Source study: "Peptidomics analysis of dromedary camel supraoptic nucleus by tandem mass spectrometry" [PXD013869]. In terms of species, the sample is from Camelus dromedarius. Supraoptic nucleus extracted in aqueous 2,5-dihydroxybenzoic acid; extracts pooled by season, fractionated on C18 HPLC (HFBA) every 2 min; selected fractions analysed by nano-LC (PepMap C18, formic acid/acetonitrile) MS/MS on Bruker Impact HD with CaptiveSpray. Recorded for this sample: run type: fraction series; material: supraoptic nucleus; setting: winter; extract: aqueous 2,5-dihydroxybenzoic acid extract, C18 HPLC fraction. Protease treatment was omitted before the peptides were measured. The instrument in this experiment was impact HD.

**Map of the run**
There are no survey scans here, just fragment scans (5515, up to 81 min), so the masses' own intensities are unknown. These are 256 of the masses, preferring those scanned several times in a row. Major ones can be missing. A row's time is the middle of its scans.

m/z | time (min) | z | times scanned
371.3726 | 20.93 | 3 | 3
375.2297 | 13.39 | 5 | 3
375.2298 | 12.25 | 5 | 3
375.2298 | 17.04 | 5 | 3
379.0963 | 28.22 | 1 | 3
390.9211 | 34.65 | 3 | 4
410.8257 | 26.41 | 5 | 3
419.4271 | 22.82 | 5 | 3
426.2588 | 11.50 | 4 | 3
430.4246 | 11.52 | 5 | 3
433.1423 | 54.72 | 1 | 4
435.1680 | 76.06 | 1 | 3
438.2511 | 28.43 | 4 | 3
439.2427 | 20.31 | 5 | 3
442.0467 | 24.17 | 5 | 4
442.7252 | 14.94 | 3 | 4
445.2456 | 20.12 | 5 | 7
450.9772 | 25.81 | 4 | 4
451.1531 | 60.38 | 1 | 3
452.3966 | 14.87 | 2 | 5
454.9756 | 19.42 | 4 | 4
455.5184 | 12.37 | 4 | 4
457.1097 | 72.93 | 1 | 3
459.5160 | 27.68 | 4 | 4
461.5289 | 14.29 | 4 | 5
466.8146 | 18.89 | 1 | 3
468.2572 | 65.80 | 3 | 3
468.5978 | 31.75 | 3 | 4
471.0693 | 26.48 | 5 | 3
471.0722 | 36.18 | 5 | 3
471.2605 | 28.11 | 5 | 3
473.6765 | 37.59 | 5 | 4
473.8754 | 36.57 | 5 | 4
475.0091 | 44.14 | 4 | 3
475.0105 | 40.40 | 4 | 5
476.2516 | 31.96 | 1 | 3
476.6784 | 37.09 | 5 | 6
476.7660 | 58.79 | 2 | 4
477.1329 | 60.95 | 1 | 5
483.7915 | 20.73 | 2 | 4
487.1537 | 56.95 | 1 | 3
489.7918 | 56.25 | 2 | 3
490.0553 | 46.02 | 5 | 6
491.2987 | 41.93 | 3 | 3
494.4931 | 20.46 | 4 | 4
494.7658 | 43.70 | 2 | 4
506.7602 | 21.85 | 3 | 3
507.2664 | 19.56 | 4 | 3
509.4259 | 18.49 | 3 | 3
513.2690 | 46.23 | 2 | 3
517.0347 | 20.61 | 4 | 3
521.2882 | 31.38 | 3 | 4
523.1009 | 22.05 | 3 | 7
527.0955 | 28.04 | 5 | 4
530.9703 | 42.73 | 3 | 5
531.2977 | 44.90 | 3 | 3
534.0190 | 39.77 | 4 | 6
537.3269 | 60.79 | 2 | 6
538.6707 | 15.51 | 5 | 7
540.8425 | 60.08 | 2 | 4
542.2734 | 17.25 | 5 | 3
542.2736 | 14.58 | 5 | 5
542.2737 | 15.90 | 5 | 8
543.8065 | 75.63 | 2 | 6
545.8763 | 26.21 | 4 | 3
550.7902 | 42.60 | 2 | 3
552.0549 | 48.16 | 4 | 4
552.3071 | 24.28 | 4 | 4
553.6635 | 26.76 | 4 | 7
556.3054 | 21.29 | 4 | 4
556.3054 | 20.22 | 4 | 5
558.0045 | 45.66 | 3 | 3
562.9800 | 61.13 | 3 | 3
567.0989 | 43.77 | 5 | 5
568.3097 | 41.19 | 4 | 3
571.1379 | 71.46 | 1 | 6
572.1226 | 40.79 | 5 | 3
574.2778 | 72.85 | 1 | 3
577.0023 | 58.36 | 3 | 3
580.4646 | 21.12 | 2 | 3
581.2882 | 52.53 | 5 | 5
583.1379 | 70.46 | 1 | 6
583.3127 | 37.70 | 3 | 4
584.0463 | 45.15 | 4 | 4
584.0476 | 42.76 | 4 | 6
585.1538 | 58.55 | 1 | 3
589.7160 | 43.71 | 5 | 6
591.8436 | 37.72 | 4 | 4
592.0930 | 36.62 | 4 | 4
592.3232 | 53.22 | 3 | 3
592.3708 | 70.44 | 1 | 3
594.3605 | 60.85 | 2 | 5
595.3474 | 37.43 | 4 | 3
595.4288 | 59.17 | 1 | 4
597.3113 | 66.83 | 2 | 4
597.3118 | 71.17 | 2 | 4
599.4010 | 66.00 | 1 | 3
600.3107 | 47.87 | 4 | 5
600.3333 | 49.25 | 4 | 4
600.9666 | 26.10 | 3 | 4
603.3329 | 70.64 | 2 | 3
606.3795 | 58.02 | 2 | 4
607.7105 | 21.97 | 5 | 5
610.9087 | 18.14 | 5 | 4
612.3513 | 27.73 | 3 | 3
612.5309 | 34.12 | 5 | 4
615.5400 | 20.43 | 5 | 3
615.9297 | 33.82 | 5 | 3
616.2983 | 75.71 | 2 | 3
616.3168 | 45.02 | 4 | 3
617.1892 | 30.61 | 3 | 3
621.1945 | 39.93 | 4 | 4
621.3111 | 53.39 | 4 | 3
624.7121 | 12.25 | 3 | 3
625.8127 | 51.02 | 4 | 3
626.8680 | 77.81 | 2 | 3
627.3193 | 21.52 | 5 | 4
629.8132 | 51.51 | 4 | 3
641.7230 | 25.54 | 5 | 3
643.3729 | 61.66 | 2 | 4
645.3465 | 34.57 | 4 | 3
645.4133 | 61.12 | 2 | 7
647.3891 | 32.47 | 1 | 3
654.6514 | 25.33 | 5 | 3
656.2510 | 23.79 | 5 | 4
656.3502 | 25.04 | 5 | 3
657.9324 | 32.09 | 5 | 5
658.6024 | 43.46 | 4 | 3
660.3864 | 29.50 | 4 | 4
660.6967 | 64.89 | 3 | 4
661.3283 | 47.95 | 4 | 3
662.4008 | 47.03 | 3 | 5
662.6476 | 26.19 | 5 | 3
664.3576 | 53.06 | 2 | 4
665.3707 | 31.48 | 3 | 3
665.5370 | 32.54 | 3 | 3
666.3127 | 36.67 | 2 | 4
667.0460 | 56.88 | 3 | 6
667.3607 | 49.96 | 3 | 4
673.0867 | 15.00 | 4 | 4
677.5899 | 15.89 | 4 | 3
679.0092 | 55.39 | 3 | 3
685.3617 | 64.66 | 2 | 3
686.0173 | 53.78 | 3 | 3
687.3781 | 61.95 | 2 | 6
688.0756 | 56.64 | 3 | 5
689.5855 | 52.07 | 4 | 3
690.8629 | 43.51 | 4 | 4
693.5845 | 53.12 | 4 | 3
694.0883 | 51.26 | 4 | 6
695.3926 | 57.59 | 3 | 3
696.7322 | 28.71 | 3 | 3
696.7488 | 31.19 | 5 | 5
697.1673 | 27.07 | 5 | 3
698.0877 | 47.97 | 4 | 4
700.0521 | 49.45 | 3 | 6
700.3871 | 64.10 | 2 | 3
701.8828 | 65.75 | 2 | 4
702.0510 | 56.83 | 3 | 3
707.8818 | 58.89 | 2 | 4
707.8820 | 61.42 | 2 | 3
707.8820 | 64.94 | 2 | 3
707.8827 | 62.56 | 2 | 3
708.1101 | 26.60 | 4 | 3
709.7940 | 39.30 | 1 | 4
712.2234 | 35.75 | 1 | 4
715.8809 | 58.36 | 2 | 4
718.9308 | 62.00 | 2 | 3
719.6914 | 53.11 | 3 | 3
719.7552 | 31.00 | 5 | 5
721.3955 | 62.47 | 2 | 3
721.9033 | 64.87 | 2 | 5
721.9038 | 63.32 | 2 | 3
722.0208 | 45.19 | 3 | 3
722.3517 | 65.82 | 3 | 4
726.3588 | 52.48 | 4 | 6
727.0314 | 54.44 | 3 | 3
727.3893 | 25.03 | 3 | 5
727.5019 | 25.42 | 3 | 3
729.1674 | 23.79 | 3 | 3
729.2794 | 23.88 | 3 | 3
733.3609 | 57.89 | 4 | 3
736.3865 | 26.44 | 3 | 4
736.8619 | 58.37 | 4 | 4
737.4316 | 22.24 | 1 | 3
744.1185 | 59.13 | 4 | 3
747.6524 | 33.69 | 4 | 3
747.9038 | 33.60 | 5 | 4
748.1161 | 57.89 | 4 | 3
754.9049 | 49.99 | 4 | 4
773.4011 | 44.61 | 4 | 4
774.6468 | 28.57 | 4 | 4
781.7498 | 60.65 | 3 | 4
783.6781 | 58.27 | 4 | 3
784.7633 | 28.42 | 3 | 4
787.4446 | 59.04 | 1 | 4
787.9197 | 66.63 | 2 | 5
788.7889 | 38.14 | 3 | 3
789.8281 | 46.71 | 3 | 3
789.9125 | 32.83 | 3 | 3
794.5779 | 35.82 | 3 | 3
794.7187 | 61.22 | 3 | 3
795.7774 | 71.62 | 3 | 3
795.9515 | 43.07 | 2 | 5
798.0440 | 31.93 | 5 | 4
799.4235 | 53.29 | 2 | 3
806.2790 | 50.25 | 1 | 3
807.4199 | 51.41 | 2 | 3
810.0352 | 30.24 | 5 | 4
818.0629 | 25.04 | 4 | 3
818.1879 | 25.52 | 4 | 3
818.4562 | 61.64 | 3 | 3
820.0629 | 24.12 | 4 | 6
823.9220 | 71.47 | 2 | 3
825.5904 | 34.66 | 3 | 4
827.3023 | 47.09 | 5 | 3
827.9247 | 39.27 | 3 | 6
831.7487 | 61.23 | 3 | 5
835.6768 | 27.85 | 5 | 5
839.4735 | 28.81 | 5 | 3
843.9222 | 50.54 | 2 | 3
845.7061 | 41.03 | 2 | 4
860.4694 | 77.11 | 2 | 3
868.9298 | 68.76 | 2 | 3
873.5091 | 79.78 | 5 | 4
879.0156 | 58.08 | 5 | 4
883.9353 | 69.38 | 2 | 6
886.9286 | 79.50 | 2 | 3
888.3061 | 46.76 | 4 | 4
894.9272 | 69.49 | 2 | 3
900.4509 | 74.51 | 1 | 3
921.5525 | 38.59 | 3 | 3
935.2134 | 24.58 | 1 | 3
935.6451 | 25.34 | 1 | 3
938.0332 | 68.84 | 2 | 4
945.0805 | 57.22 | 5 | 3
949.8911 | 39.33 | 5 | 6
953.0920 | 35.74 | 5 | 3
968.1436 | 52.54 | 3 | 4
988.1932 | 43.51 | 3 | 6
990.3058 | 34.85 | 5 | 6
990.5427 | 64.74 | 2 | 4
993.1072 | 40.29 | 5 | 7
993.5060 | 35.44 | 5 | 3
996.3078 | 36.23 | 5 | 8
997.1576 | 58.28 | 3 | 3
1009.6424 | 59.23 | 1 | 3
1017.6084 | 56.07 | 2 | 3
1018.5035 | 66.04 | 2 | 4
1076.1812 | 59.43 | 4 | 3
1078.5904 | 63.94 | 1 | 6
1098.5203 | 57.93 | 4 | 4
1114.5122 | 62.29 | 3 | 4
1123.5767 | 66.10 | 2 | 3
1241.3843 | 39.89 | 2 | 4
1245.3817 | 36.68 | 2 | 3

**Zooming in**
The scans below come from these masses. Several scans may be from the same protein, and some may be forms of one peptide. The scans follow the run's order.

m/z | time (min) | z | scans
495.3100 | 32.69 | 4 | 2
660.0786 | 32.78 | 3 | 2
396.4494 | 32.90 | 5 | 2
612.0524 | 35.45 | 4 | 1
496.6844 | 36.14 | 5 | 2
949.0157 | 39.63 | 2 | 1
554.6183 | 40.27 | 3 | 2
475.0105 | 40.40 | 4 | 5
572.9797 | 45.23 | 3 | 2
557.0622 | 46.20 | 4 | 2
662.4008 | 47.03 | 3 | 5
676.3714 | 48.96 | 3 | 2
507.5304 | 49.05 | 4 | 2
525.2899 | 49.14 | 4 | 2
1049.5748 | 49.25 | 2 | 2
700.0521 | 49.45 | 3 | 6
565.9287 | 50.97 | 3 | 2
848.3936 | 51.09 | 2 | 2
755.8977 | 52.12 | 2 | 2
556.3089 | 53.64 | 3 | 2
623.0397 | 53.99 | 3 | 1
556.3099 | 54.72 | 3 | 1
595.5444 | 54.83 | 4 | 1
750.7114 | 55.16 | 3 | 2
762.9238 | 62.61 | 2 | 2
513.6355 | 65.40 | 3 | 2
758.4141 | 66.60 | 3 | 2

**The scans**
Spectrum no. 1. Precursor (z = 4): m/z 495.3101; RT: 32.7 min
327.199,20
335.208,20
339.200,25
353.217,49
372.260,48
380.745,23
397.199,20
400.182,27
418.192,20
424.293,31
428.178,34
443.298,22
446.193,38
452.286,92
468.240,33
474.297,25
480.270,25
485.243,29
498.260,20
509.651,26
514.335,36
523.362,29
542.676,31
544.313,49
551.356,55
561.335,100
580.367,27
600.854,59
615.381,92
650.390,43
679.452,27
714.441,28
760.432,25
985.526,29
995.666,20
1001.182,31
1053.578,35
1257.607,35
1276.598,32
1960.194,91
Rank 1: (pyro)-QKIVVKVLKAQAQSQKAK - near certain
Source protein: Large ribosomal subunit protein eL34 (Cadr_000007952, A0A5N4E062)
Peak labels: 474.297 y4, 561.335 y5, 760.432 y7, 480.270 y9 2+, 544.313 y10 2+, 600.854 y11 2+, 650.390 y12 2+, 714.441 y13 2+, 509.651 y14 3+, 542.676 y15 3+, 580.367 y16 3+, 353.217 b3, 452.286 b4, 551.356 b5, 679.452 b6, 335.208 b3-H2O, 424.293 a4, 523.362 a5

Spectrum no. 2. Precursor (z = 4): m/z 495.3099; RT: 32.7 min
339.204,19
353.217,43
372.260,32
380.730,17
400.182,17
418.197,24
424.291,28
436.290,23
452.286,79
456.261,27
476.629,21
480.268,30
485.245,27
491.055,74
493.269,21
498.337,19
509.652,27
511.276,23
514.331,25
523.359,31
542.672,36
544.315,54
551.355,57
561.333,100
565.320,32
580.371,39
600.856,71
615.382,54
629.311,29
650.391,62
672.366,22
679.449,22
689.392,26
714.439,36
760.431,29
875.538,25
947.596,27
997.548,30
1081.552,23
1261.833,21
Same precursor as scan 1 and at about the same time. Shared peaks include that scan's y9 2+, y10 2+, y11 2+, y12 2+, y13 2+, y14 3+, y15 3+ and y16 3+.
Rank 1: (pyro)-QKIVVKVLKAQAQSQKAK - near certain
Source protein: Large ribosomal subunit protein eL34 (Cadr_000007952, A0A5N4E062)
Peak labels: 561.333 y5, 689.392 y6, 760.431 y7, 480.268 y9 2+, 544.315 y10 2+, 600.856 y11 2+, 650.391 y12 2+, 714.439 y13 2+, 476.629 y13 3+, 509.652 y14 3+, 542.672 y15 3+, 580.371 y16 3+, 353.217 b3, 452.286 b4, 551.355 b5, 679.449 b6, 672.366 y6-NH3, 424.291 a4, 523.359 a5, 491.055 parent-NH3 4+

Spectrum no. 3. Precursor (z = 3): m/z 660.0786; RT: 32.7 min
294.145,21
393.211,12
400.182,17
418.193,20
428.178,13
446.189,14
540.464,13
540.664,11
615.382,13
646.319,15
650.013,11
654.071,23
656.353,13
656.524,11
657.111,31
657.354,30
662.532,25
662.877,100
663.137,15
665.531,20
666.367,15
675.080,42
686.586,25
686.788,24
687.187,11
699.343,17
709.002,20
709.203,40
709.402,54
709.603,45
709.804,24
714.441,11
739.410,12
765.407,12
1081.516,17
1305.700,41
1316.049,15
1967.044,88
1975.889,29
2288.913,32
Rank 1: (pyro)-QKIVVKVLKAQAQSQKAK - toss-up
Source protein: Large ribosomal subunit protein eL34 (Cadr_000007952, A0A5N4E062), if the peptide is right
Peak labels: 714.441 y13 2+, 654.071 parent-H2O 3+

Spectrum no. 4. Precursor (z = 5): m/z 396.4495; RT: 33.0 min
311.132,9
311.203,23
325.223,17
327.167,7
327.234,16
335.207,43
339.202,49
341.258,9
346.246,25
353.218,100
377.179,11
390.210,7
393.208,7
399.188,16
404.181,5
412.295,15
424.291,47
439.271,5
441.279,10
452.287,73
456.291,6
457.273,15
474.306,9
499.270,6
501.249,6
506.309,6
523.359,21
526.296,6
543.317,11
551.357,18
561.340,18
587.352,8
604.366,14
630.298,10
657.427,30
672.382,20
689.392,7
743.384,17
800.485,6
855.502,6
The same neutral mass as scan 1, in a different charge state and at about the same time. The peaks in common include that scan's b3, b4, b5, y4 and y5.
Rank 1: (pyro)-QKIVVKVLKAQAQSQKAK - very likely
Source protein: Large ribosomal subunit protein eL34 (Cadr_000007952, A0A5N4E062)
Peak labels: 346.246 y3, 474.306 y4, 561.340 y5, 689.392 y6, 353.218 b3, 452.287 b4, 551.357 b5, 456.291 y4-H2O, 457.273 y4-NH3, 543.317 y5-H2O, 335.207 b3-H2O, 325.223 a3, 424.291 a4, 523.359 a5, 341.258 int(KIV), 412.295 int(VLKA)

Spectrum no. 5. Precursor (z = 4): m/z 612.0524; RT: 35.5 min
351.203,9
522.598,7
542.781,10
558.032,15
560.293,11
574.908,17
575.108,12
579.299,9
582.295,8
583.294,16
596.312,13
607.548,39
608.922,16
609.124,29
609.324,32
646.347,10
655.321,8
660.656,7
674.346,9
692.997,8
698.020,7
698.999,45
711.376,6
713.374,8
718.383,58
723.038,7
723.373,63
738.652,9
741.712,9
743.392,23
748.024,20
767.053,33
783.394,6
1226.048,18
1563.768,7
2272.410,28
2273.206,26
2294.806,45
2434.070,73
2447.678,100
Rank 1: DTHKSEIAHRFKDLGEDDFKG - near certain
Source protein: Albumin (Cadr_000001877, A0A5N4EFP0)
Peak labels: 351.203 y3, 583.294 y15 3+, 655.321 y17 3+, 698.020 y18 3+, 558.032 y19 4+, 783.394 b13 2+, 522.598 b13 3+, 560.293 b14 3+, 579.299 b15 3+, 660.656 b17 3+, 698.999 b18 3+, 748.024 b19 3+, 607.548 parent-H2O 4+

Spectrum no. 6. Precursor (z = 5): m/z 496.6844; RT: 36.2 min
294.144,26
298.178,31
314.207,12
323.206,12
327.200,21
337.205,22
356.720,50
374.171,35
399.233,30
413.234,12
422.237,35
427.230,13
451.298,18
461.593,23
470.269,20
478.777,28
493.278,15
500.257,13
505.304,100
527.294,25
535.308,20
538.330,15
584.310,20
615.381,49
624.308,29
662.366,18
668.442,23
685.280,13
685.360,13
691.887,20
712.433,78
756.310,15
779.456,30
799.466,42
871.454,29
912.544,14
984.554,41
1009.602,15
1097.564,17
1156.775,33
Rank 1: ILSPRSKESVPEFPLSPPKKKD - very likely
Source protein: Stathmin (Stathmin, A0A5N4DD87)
Peak labels: 615.381 y5, 712.433 y6, 356.720 y6 2+, 799.466 y7, 912.544 y8, 1009.602 y9, 505.304 y9 2+, 337.205 y9 3+, 691.887 y12 2+, 461.593 y12 3+, 314.207 b3, 662.366 b12 2+, 493.278 parent-NH3 5+, 298.178 int(LSP), 323.206 int(PPK), 374.171 int(PEF), 451.298 int(PPKK), 584.310 int(PEFPL), 685.360 int(PRSKES)

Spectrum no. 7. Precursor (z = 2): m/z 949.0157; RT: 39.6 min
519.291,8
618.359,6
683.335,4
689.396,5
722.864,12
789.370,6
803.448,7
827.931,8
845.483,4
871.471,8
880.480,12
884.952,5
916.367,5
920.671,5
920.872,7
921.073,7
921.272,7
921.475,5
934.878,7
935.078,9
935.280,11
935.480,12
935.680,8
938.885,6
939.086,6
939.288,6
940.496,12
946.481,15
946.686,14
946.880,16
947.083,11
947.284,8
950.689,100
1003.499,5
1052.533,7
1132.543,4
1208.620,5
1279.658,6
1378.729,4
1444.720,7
Rank 1: YQKVVAGVANALAHRYH - very likely
Source protein: Hemoglobin subunit beta (HBB, P68231) (or a close relative)
Peak labels: 683.335 y5, 1052.533 y9, 1208.620 y11, 1279.658 y12, 1378.729 y13, 803.448 y15 2+, 519.291 b4, 618.359 b5, 689.396 b6, 845.483 b8, 871.471 b16 2+, 940.496 parent-NH3 2+

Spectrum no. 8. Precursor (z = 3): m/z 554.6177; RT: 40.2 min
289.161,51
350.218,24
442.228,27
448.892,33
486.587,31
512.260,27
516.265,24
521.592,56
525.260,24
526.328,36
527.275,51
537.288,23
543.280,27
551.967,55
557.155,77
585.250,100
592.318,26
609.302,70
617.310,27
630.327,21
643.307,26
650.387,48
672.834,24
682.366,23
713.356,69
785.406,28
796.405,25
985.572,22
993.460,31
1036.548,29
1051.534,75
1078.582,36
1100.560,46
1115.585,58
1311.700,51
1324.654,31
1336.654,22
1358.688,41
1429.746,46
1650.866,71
Rank 1: VHLSGDEKNAVHGLW - near certain
Source protein: Hemoglobin subunit beta (HBB, P68231) (or a close relative)
Peak labels: 512.260 y4, 682.366 y6, 796.405 y7, 527.275 y9 2+, 713.356 y13 2+, 521.592 y14 3+, 350.218 b3, 609.302 b6, 672.834 b13 2+

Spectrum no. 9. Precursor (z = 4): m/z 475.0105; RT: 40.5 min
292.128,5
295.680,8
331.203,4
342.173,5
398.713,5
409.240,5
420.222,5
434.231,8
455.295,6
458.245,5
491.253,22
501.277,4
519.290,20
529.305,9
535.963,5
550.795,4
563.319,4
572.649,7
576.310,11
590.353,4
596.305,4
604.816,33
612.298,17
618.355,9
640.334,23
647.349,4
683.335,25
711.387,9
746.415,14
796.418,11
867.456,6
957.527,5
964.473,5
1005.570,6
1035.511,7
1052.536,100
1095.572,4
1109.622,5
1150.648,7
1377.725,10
The same neutral mass as scan 7, at another charge. Recurring here: scan 7's b4, b5, y5 and y9.
Rank 1: YQKVVAGVANALAHRYH - near certain
Source protein: Hemoglobin subunit beta (HBB, P68231) (or a close relative)
Peak labels: 612.298 y4, 683.335 y5, 342.173 y5 2+, 796.418 y6, 398.713 y6 2+, 867.456 y7, 434.231 y7 2+, 491.253 y8 2+, 1052.536 y9, 576.310 y10 2+, 604.816 y11 2+, 640.334 y12 2+, 535.963 y15 3+, 292.128 b2, 420.222 b3, 519.290 b4, 618.355 b5, 746.415 b7, 964.473 y8-NH3, 1035.511 y9-NH3, 596.305 y11-NH3 2+, 501.277 b4-H2O, 455.295 int(QKVV)

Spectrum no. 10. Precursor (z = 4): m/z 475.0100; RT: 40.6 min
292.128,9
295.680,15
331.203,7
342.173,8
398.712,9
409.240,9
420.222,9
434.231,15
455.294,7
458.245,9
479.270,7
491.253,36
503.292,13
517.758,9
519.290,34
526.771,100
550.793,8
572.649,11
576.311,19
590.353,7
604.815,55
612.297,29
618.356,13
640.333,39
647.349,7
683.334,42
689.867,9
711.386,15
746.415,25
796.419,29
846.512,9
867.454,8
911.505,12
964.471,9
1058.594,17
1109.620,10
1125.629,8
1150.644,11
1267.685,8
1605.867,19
Same precursor as scan 9 and at about the same time. Shared peaks include that scan's y5 2+, y6, y6 2+, y7, y7 2+, y8 2+, y11 2+ and y12 2+.
Rank 1: YQKVVAGVANALAHRYH - near certain
Source protein: Hemoglobin subunit beta (HBB, P68231) (or a close relative)
Peak labels: 612.297 y4, 683.334 y5, 342.173 y5 2+, 796.419 y6, 398.712 y6 2+, 867.454 y7, 434.231 y7 2+, 491.253 y8 2+, 526.771 y9 2+, 604.815 y11 2+, 640.333 y12 2+, 689.867 y13 2+, 292.128 b2, 420.222 b3, 519.290 b4, 618.356 b5, 746.415 b7, 964.471 y8-NH3, 455.294 int(QKVV)

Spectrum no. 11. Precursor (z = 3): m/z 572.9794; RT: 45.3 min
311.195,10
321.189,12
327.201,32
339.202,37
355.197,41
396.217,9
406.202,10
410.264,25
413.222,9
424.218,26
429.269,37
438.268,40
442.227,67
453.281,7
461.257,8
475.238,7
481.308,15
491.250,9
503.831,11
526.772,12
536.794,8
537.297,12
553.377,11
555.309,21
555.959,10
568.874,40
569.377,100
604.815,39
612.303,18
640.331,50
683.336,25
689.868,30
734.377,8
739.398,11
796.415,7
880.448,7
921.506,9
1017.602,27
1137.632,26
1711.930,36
Relative to scan 10, the neutral mass is about 180.09 Da lighter. Recurring here: that scan's y4, y5, y6, y8 2+, y9 2+, y11 2+, y12 2+ and y13 2+. Shifted by that mass: scan 10's b4 to 339.202 (b3 here), b5 to 438.268 (b4 here).
Rank 1: (pyro)-QKVVAGVANALAHRYH - near certain
Source protein: Hemoglobin subunit beta (HBB, P68231) (or a close relative)
Peak labels: 475.238 y3, 612.303 y4, 683.336 y5, 796.415 y6, 491.250 y8 2+, 526.772 y9 2+, 604.815 y11 2+, 640.331 y12 2+, 689.868 y13 2+, 739.398 y14 2+, 339.202 b3, 438.268 b4, 921.506 b10, 461.257 b10 2+, 321.189 b3-H2O, 327.201 int(VVAG)

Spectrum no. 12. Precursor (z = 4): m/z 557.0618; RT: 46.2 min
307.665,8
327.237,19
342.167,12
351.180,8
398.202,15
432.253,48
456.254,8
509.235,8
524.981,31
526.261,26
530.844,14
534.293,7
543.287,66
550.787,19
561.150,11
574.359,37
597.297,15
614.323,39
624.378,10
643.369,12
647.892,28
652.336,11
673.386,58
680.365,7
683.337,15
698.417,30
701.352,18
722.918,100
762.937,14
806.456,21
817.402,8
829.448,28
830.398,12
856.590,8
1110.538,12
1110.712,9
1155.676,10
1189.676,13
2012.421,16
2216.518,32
Rank 1: KTANQASETFSGFGKKIGLLK - very likely
Source protein: Adipogenesis regulatory factor (Cadr_000009002, A0A5N4DJ89)
Peak labels: 856.590 y8, 530.844 y10 2+, 574.359 y11 2+, 647.892 y12 2+, 698.417 y13 2+, 762.937 y14 2+, 806.456 y15 2+, 543.287 b5, 614.323 b6, 307.665 b6 2+, 701.352 b7, 351.180 b7 2+, 830.398 b8, 398.202 b4-NH3, 526.261 b5-NH3, 597.297 b6-NH3, 683.337 b7-H2O

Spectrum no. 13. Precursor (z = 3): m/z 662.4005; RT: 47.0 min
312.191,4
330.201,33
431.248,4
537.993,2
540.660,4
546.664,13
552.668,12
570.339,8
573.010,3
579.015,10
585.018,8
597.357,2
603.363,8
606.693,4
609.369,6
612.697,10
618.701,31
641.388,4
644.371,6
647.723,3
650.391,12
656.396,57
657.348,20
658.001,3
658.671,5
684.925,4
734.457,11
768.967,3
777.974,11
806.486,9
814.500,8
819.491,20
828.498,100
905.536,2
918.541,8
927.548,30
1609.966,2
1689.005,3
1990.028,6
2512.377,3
Rank 1: ILVRYTKRLPQVSTPTL - very likely
Source protein: Albumin (Cadr_000001877, A0A5N4EFP0)
Peak labels: 330.201 y3, 431.248 y4, 684.925 b11 2+, 734.457 b12 2+, 777.974 b13 2+, 828.498 b14 2+, 927.548 b16 2+, 312.191 y3-H2O, 768.967 b13-H2O 2+, 819.491 b14-H2O 2+, 918.541 b16-H2O 2+, 656.396 parent-H2O 3+

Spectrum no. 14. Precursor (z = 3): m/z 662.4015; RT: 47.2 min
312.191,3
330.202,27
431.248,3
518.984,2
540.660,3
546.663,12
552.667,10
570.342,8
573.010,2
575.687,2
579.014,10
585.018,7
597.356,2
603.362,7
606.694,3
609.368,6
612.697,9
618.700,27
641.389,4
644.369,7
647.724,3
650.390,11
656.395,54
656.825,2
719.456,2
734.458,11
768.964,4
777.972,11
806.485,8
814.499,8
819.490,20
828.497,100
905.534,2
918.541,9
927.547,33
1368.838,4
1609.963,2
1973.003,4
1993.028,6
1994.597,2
Same precursor as scan 13 and at about the same time. Shared peaks include scan 13's b12 2+, b13 2+, b14 2+, b16 2+, y3 and y4.
Rank 1: ILVRYTKRLPQVSTPTL - very likely
Source protein: Albumin (Cadr_000001877, A0A5N4EFP0)
Peak labels: 330.202 y3, 431.248 y4, 1368.838 b11, 734.458 b12 2+, 777.972 b13 2+, 828.497 b14 2+, 927.547 b16 2+, 312.191 y3-H2O, 768.964 b13-H2O 2+, 819.490 b14-H2O 2+, 918.541 b16-H2O 2+, 656.395 parent-H2O 3+

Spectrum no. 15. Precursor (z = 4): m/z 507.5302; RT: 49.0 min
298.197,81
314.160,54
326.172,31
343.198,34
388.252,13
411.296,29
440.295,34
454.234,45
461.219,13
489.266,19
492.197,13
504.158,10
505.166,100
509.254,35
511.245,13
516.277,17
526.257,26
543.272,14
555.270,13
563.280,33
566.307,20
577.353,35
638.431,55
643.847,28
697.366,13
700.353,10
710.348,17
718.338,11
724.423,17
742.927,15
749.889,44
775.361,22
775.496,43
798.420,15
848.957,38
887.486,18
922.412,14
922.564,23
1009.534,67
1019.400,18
Rank 1: VVVLARHFGKEFTPDLQA - very likely
Source protein: Hemoglobin subunit beta (HBB, P68231) (or a close relative)
Peak labels: 543.272 y5, 411.296 b4, 638.431 b6, 775.496 b7, 388.252 b7 2+, 922.564 b8, 742.927 b13 2+, 848.957 b15 2+, 566.307 b15 3+, 526.257 y5-NH3, 326.172 int(PDL), 440.295 int(VLAR)

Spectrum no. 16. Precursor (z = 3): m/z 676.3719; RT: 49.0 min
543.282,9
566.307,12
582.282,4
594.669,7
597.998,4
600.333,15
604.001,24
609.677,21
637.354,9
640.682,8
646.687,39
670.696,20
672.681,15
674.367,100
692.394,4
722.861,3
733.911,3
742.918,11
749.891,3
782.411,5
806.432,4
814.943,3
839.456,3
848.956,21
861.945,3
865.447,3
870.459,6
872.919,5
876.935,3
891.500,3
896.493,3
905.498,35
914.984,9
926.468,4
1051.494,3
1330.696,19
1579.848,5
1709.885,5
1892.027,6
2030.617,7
Rank 1: VVVLARHFGKEFTPDLQA - very likely
Source protein: Hemoglobin subunit beta (HBB, P68231) (or a close relative)
Peak labels: 865.447 y15 2+, 914.984 y16 2+, 692.394 b12 2+, 742.918 b13 2+, 848.956 b15 2+, 905.498 b16 2+, 733.911 b13-H2O 2+, 896.493 b16-H2O 2+, 670.696 parent-NH3 3+

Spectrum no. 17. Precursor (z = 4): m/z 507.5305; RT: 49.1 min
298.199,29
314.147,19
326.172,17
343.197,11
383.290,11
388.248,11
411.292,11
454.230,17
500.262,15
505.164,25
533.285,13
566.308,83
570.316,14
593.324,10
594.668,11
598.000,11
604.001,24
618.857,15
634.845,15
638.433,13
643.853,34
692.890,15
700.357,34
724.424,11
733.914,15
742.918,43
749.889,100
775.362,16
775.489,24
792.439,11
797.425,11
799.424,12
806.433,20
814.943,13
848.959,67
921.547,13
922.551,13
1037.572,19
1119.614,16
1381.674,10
The same precursor as scan 15 and at about the same time. Recurring here: that scan's b4, b6, b7, b7 2+, b8, b13 2+, b15 2+ and b15 3+.
Rank 1: VVVLARHFGKEFTPDLQA - very likely
Source protein: Hemoglobin subunit beta (HBB, P68231) (or a close relative)
Peak labels: 411.292 b4, 638.433 b6, 775.489 b7, 388.248 b7 2+, 922.551 b8, 618.857 b11 2+, 742.918 b13 2+, 848.959 b15 2+, 566.308 b15 3+, 604.001 b16 3+, 733.914 b13-H2O 2+, 454.230 int(PDLQ)

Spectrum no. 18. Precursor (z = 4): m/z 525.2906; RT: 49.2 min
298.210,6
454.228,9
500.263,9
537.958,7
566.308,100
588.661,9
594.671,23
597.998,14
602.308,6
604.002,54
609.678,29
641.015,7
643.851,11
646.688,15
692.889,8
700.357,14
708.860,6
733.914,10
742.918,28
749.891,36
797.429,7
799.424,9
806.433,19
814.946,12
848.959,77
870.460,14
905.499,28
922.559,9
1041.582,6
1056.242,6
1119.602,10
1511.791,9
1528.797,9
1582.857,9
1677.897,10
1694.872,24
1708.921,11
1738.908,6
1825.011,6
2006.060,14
Against scan 16, the neutral mass is about 71.04 Da heavier. Recurring here: scan 16's b13 2+, b15 2+ and b16 2+.
Rank 1: VVVLARHFGKEFTPDLQAA - very likely
Source protein: Hemoglobin subunit beta (HBB, P68231) (or a close relative)
Peak labels: 298.210 b3, 922.559 b8, 742.918 b13 2+, 848.959 b15 2+, 566.308 b15 3+, 905.499 b16 2+, 604.002 b16 3+, 646.688 b17 3+, 733.914 b13-H2O 2+, 454.228 int(PDLQ)

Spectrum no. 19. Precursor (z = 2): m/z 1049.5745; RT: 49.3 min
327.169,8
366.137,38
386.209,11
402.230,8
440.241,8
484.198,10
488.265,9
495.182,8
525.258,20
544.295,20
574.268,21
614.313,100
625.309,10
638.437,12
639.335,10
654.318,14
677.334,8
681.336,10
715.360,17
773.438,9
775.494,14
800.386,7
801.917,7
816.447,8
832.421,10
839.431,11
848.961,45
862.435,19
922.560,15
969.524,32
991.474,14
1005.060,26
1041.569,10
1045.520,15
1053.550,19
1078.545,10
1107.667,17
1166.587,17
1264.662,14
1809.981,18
Compared with scan 17, this peptide measures about 71.04 Da heavier. Recurring here: scan 17's b6, b7, b8 and b15 2+.
Rank 1: VVVLARHFGKEFTPDLQAA - near certain
Source protein: Hemoglobin subunit beta (HBB, P68231) (or a close relative)
Peak labels: 402.230 y4, 614.313 y6, 715.360 y7, 862.435 y8, 991.474 y9, 638.437 b6, 775.494 b7, 922.560 b8, 1107.667 b10, 848.961 b15 2+, 1809.981 b16, 969.524 b17 2+, 1005.060 b18 2+, 800.386 y14-NH3 2+

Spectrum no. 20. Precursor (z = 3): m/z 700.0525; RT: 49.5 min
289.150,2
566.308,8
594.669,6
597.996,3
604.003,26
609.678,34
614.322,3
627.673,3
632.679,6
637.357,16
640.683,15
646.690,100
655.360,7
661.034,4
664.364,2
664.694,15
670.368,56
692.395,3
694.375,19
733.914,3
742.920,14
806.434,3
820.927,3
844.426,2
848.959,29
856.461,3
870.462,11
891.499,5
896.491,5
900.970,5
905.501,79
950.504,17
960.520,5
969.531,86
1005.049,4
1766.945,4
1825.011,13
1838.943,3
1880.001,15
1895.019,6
The same neutral mass as scan 19, at another charge and at about the same time. The peaks in common include scan 19's b15 2+, b17 2+ and b18 2+.
Rank 1: VVVLARHFGKEFTPDLQAA - near certain
Source protein: Hemoglobin subunit beta (HBB, P68231) (or a close relative)
Peak labels: 289.150 y3, 844.426 y15 2+, 900.970 y16 2+, 950.504 y17 2+, 692.395 b12 2+, 742.920 b13 2+, 848.959 b15 2+, 905.501 b16 2+, 969.531 b17 2+, 1005.049 b18 2+, 733.914 b13-H2O 2+, 896.491 b16-H2O 2+, 960.520 b17-H2O 2+, 694.375 parent-NH3 3+

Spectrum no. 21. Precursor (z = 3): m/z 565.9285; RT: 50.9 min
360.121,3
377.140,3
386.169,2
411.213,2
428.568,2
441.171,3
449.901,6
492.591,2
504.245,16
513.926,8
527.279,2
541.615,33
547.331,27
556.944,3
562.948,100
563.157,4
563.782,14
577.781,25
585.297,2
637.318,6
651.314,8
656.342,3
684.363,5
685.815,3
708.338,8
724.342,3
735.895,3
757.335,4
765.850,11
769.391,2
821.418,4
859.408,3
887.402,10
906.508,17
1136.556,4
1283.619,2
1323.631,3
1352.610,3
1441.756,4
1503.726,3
Rank 1: AANEKAVHADFFNDF - near certain
Source protein: COP9 signalosome complex subunit 9 (Cadr_000007633, A0A5N4E798)
Peak labels: 386.169 b4, 585.297 b6, 684.363 b7, 821.418 b8, 411.213 b8 2+, 504.245 b10 2+, 577.781 b11 2+, 651.314 b12 2+, 708.338 b13 2+, 765.850 b14 2+, 377.140 y3-H2O, 1136.556 b11-H2O, 1283.619 b12-H2O, 757.335 b14-NH3 2+

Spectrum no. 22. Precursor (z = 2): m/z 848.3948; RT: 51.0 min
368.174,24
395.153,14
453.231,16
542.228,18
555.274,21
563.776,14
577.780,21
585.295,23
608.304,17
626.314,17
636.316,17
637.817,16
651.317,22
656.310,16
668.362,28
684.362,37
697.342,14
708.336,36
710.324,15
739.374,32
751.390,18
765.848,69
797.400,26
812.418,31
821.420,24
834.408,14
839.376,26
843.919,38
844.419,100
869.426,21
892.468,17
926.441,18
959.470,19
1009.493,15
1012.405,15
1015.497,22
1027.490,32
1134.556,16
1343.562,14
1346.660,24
Same neutral mass as scan 21, at another charge and at about the same time. Recurring here: that scan's b6, b7, b8, b11 2+, b12 2+, b13 2+ and b14 2+.
Rank 1: AANEKAVHADFFNDF - near certain
Source protein: COP9 signalosome complex subunit 9 (Cadr_000007633, A0A5N4E798)
Peak labels: 395.153 y3, 542.228 y4, 1012.405 y8, 585.295 b6, 684.362 b7, 821.420 b8, 892.468 b9, 577.780 b11 2+, 651.317 b12 2+, 708.336 b13 2+, 765.848 b14 2+, 839.376 parent-H2O 2+

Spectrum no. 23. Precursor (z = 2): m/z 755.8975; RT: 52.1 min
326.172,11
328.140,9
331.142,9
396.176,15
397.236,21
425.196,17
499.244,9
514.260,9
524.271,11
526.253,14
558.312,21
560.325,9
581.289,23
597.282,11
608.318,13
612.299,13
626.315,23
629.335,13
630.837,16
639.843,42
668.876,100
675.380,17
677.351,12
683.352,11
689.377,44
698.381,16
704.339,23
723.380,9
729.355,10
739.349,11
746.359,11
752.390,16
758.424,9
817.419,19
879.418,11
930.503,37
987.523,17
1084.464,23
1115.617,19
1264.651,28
Rank 1: LFRDGDILGKYVD - near certain
Source protein: 10 kDa heat shock protein, mitochondrial (Cadr_000007272, A0A5N4E5W2)
Peak labels: 396.176 y3, 524.271 y4, 581.289 y5, 704.339 b6, 817.419 b7, 930.503 b8, 987.523 b9, 1115.617 b10, 558.312 b10 2+, 639.843 b11 2+, 689.377 b12 2+, 677.351 y6-NH3, 630.837 b11-H2O 2+

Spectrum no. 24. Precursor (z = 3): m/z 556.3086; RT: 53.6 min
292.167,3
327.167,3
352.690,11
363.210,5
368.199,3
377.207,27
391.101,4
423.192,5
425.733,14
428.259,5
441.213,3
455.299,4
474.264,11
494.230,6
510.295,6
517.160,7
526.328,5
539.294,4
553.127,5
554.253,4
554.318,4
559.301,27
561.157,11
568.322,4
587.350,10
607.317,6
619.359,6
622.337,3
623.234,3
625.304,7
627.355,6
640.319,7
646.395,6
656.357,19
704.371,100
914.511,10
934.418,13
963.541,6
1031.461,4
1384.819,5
Rank 1: SLARMPPPLPARVDF - near certain
Source protein: Glial fibrillary acidic protein (Cadr_000019499, A0A5N4D3W8)
Peak labels: 607.317 y5, 704.371 y6, 352.690 y6 2+, 914.511 y8, 428.259 b4, 559.301 b5, 656.357 b6, 377.207 b7 2+, 425.733 b8 2+, 963.541 b9, 368.199 b7-H2O 2+, 292.167 int(PPP), 539.294 int(PARVD)

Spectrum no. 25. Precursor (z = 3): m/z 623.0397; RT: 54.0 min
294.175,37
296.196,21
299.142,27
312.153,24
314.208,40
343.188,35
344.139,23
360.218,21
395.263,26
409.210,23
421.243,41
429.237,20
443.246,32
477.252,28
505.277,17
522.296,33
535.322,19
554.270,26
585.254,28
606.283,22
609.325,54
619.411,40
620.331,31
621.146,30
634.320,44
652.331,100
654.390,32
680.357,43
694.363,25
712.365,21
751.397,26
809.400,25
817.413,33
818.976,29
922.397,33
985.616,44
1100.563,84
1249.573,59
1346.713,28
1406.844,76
Rank 1: AFLKKAVVQPPQVTEVL - very likely
Source protein: MAP7 domain-containing protein 1 (Cadr_000013642, A0A5N4DBQ4)
Peak labels: 360.218 y3, 985.616 b9, 654.390 b12 2+, 1406.844 b13, 818.976 b15 2+, 443.246 y4-H2O

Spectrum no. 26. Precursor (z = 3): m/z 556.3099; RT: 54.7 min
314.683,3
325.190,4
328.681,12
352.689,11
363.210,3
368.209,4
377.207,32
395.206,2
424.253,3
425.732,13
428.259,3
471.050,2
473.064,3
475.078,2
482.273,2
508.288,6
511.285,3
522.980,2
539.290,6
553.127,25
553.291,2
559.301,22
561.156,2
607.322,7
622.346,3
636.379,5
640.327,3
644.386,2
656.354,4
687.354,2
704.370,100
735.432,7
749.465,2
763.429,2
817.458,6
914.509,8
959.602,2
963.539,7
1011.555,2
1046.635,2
The same precursor as scan 24. The peaks in common include scan 24's b6, b7 2+, b8 2+, b9, y5, y6, y6 2+ and y8.
Rank 1: SLARMPPPLPARVDF - near certain
Source protein: Glial fibrillary acidic protein (Cadr_000019499, A0A5N4D3W8)
Peak labels: 607.322 y5, 704.370 y6, 352.689 y6 2+, 817.458 y7, 914.509 y8, 1011.555 y9, 428.259 b4, 559.301 b5, 656.354 b6, 328.681 b6 2+, 377.207 b7 2+, 425.732 b8 2+, 963.539 b9, 482.273 b9 2+, 687.354 y6-NH3, 539.290 int(PARVD)

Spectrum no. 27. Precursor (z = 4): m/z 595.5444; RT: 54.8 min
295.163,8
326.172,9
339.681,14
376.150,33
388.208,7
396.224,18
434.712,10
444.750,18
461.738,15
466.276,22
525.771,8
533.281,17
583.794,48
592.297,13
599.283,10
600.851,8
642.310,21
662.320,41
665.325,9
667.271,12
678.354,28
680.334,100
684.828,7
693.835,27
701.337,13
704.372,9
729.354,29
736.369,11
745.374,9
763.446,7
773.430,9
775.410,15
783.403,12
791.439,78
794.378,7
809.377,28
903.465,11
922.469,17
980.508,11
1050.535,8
Rank 1: KHSLPDLPYDYGALEPHINAE - near certain
Source protein: Superoxide dismutase (MnSOD, A0A0E3Z5I3)
Peak labels: 680.334 y6, 809.377 y7, 922.469 y8, 461.738 y8 2+, 466.276 b4, 678.354 b6, 339.681 b6 2+, 791.439 b7, 396.224 b7 2+, 444.750 b8 2+, 583.794 b10 2+, 665.325 b11 2+, 693.835 b12 2+, 729.354 b13 2+, 662.320 y6-H2O, 773.430 b7-H2O, 684.828 b12-H2O 2+, 763.446 a7, 326.172 int(LPD), 376.150 int(PYD), 533.281 int(PHINA), 667.271 int(PYDYGA)

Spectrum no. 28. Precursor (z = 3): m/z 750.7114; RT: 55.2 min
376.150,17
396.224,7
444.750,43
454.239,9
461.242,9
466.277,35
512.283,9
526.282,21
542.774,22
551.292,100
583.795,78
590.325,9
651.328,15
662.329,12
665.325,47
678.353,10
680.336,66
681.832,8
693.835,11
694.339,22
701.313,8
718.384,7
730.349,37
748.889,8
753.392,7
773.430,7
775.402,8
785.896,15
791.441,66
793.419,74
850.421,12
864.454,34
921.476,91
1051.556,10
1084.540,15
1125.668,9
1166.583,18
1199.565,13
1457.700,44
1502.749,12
Compared with scan 27, the neutral mass is about 129.04 Da lighter. The peaks in common include scan 27's b4, b6, b7, b7 2+, b8 2+, b10 2+, b11 2+ and b12 2+. Shifted by that mass: that scan's y6 to 551.292 (y5 here), y7 to 680.336 (y6 here), y8 to 793.419 (y7 here).
Rank 1: KHSLPDLPYDYGALEPHINA - near certain
Source protein: Superoxide dismutase (MnSOD, A0A0E3Z5I3)
Peak labels: 454.239 y4, 551.292 y5, 680.336 y6, 793.419 y7, 864.454 y8, 921.476 y9, 461.242 y9 2+, 1084.540 y10, 542.774 y10 2+, 1199.565 y11, 730.349 y13 2+, 466.277 b4, 678.353 b6, 791.441 b7, 396.224 b7 2+, 444.750 b8 2+, 1051.556 b9, 526.282 b9 2+, 1166.583 b10, 583.795 b10 2+, 665.325 b11 2+, 693.835 b12 2+, 1457.700 b13, 785.896 b14 2+, 850.421 b15 2+, 662.329 y6-H2O, 775.402 y7-H2O, 773.430 b7-H2O, 376.150 int(PYD), 701.313 int(PDLPYD)

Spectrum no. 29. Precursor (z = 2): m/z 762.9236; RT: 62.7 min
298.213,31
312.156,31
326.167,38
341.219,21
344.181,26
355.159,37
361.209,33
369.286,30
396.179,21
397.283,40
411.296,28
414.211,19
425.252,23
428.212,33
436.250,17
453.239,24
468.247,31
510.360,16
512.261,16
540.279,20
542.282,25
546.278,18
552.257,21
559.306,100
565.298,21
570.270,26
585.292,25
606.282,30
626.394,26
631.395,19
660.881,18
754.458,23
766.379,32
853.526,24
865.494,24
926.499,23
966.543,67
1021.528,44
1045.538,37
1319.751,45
Rank 1: LGLLPHSFTPTTQL - very likely
Source protein: ATP synthase subunit a (ATP6, A8DIP1)
Peak labels: 361.209 y3, 559.306 y5, 397.283 b4, 631.395 b6, 865.494 b8, 966.543 b9, 344.181 y3-NH3, 542.282 y5-NH3, 369.286 a4, 428.212 int(PTTQ), 570.270 int(PHSFT)

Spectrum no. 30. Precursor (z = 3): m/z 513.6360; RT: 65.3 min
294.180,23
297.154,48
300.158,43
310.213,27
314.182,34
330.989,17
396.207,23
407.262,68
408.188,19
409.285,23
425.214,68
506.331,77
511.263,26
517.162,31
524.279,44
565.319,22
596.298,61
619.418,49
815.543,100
Rank 1: AEVPQAQPVLVFKL - very likely
Source protein: aspartate transaminase (Cadr_000009415, A0A5N4DI83)
Peak labels: 407.262 y3, 506.331 y4, 619.418 y5, 310.213 y5 2+, 815.543 y7, 300.158 b3, 596.298 b6, 297.154 int(PQA), 425.214 int(PQAQ)

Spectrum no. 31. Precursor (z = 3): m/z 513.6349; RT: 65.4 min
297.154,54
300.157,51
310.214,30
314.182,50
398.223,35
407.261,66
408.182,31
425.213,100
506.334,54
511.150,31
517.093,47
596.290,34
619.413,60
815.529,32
Same precursor as scan 30 and at about the same time. Recurring here: that scan's b3, y3, y4, y5, y5 2+ and y7.
Rank 1: AEVPQAQPVLVFKL - very likely
Source protein: aspartate transaminase (Cadr_000009415, A0A5N4DI83)
Peak labels: 407.261 y3, 506.334 y4, 619.413 y5, 310.214 y5 2+, 815.529 y7, 300.157 b3, 297.154 int(PQA), 425.213 int(PQAQ)

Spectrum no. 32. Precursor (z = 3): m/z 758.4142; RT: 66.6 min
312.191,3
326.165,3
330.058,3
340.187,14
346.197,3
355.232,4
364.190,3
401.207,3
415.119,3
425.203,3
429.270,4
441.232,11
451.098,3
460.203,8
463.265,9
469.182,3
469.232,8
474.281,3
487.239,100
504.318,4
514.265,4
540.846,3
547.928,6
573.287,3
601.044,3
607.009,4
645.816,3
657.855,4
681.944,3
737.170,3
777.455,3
Rank 1: no confident match

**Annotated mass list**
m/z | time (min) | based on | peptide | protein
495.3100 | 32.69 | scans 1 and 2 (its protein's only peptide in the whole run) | (pyro)-QKIVVKVLKAQAQSQKAK | Large ribosomal subunit protein eL34 (A0A5N4E062) (rests on one peptide)
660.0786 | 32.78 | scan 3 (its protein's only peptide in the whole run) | (pyro)-QKIVVKVLKAQAQSQKAK (uncertain) | Large ribosomal subunit protein eL34 (A0A5N4E062), if the peptide is right (rests on one peptide)
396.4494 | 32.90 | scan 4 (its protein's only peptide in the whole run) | (pyro)-QKIVVKVLKAQAQSQKAK | Large ribosomal subunit protein eL34 (A0A5N4E062) (rests on one peptide)
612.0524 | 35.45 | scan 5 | DTHKSEIAHRFKDLGEDDFKG | Albumin (A0A5N4EFP0)
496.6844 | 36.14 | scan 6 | ILSPRSKESVPEFPLSPPKKKD | Stathmin
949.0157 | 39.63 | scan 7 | YQKVVAGVANALAHRYH | HBB (or a close relative)
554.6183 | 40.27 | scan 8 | VHLSGDEKNAVHGLW | HBB (or a close relative)
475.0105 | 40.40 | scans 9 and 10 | YQKVVAGVANALAHRYH | HBB (or a close relative)
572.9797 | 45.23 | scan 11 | (pyro)-QKVVAGVANALAHRYH | HBB (or a close relative)
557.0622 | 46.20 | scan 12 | KTANQASETFSGFGKKIGLLK | Adipogenesis regulatory factor (A0A5N4DJ89)
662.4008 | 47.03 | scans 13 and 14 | ILVRYTKRLPQVSTPTL | Albumin (A0A5N4EFP0)
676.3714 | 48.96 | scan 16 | VVVLARHFGKEFTPDLQA | HBB (or a close relative)
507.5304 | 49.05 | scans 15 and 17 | VVVLARHFGKEFTPDLQA | HBB (or a close relative)
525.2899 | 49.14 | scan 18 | VVVLARHFGKEFTPDLQAA | HBB (or a close relative)
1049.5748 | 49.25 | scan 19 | VVVLARHFGKEFTPDLQAA | HBB (or a close relative)
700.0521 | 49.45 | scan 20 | VVVLARHFGKEFTPDLQAA | HBB (or a close relative)
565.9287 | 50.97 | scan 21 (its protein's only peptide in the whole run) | AANEKAVHADFFNDF | COP9 signalosome complex subunit 9 (A0A5N4E798) (rests on one peptide)
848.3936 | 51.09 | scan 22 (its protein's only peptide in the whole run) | AANEKAVHADFFNDF | COP9 signalosome complex subunit 9 (A0A5N4E798) (rests on one peptide)
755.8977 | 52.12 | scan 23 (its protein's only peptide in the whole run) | LFRDGDILGKYVD | 10 kDa heat shock protein, mitochondrial (A0A5N4E5W2) (rests on one peptide)
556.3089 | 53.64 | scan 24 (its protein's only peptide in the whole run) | SLARMPPPLPARVDF | Glial fibrillary acidic protein (A0A5N4D3W8) (rests on one peptide)
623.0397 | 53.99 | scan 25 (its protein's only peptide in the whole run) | AFLKKAVVQPPQVTEVL | MAP7 domain-containing protein 1 (A0A5N4DBQ4) (rests on one peptide)
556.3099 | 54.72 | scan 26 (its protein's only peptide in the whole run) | SLARMPPPLPARVDF | Glial fibrillary acidic protein (A0A5N4D3W8) (rests on one peptide)
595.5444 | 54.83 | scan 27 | KHSLPDLPYDYGALEPHINAE | MnSOD
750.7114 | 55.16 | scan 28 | KHSLPDLPYDYGALEPHINA | MnSOD
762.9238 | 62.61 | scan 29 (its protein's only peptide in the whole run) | LGLLPHSFTPTTQL | ATP6 (rests on one peptide)
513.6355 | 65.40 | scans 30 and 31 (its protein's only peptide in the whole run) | AEVPQAQPVLVFKL | aspartate transaminase (A0A5N4DI83) (rests on one peptide)
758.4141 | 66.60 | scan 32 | unknown | -

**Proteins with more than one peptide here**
- Scans 5, 13 and 14: 2 peptides of Albumin (Cadr_000001877, A0A5N4EFP0). These scans cover residues 25-45 and 430-446 of its 618 residues.
- Scans 7, 8, 9, 10, 11, 15, 16, 17, 18, 19 and 20: 5 peptides of Hemoglobin subunit beta (HBB, P68231). These scans cover residues 2-16 and 112-147 of its 147 residues.
- Scans 27 and 28: 2 peptides of Superoxide dismutase (MnSOD, A0A0E3Z5I3). These scans cover residues 25-45 of its 222 residues.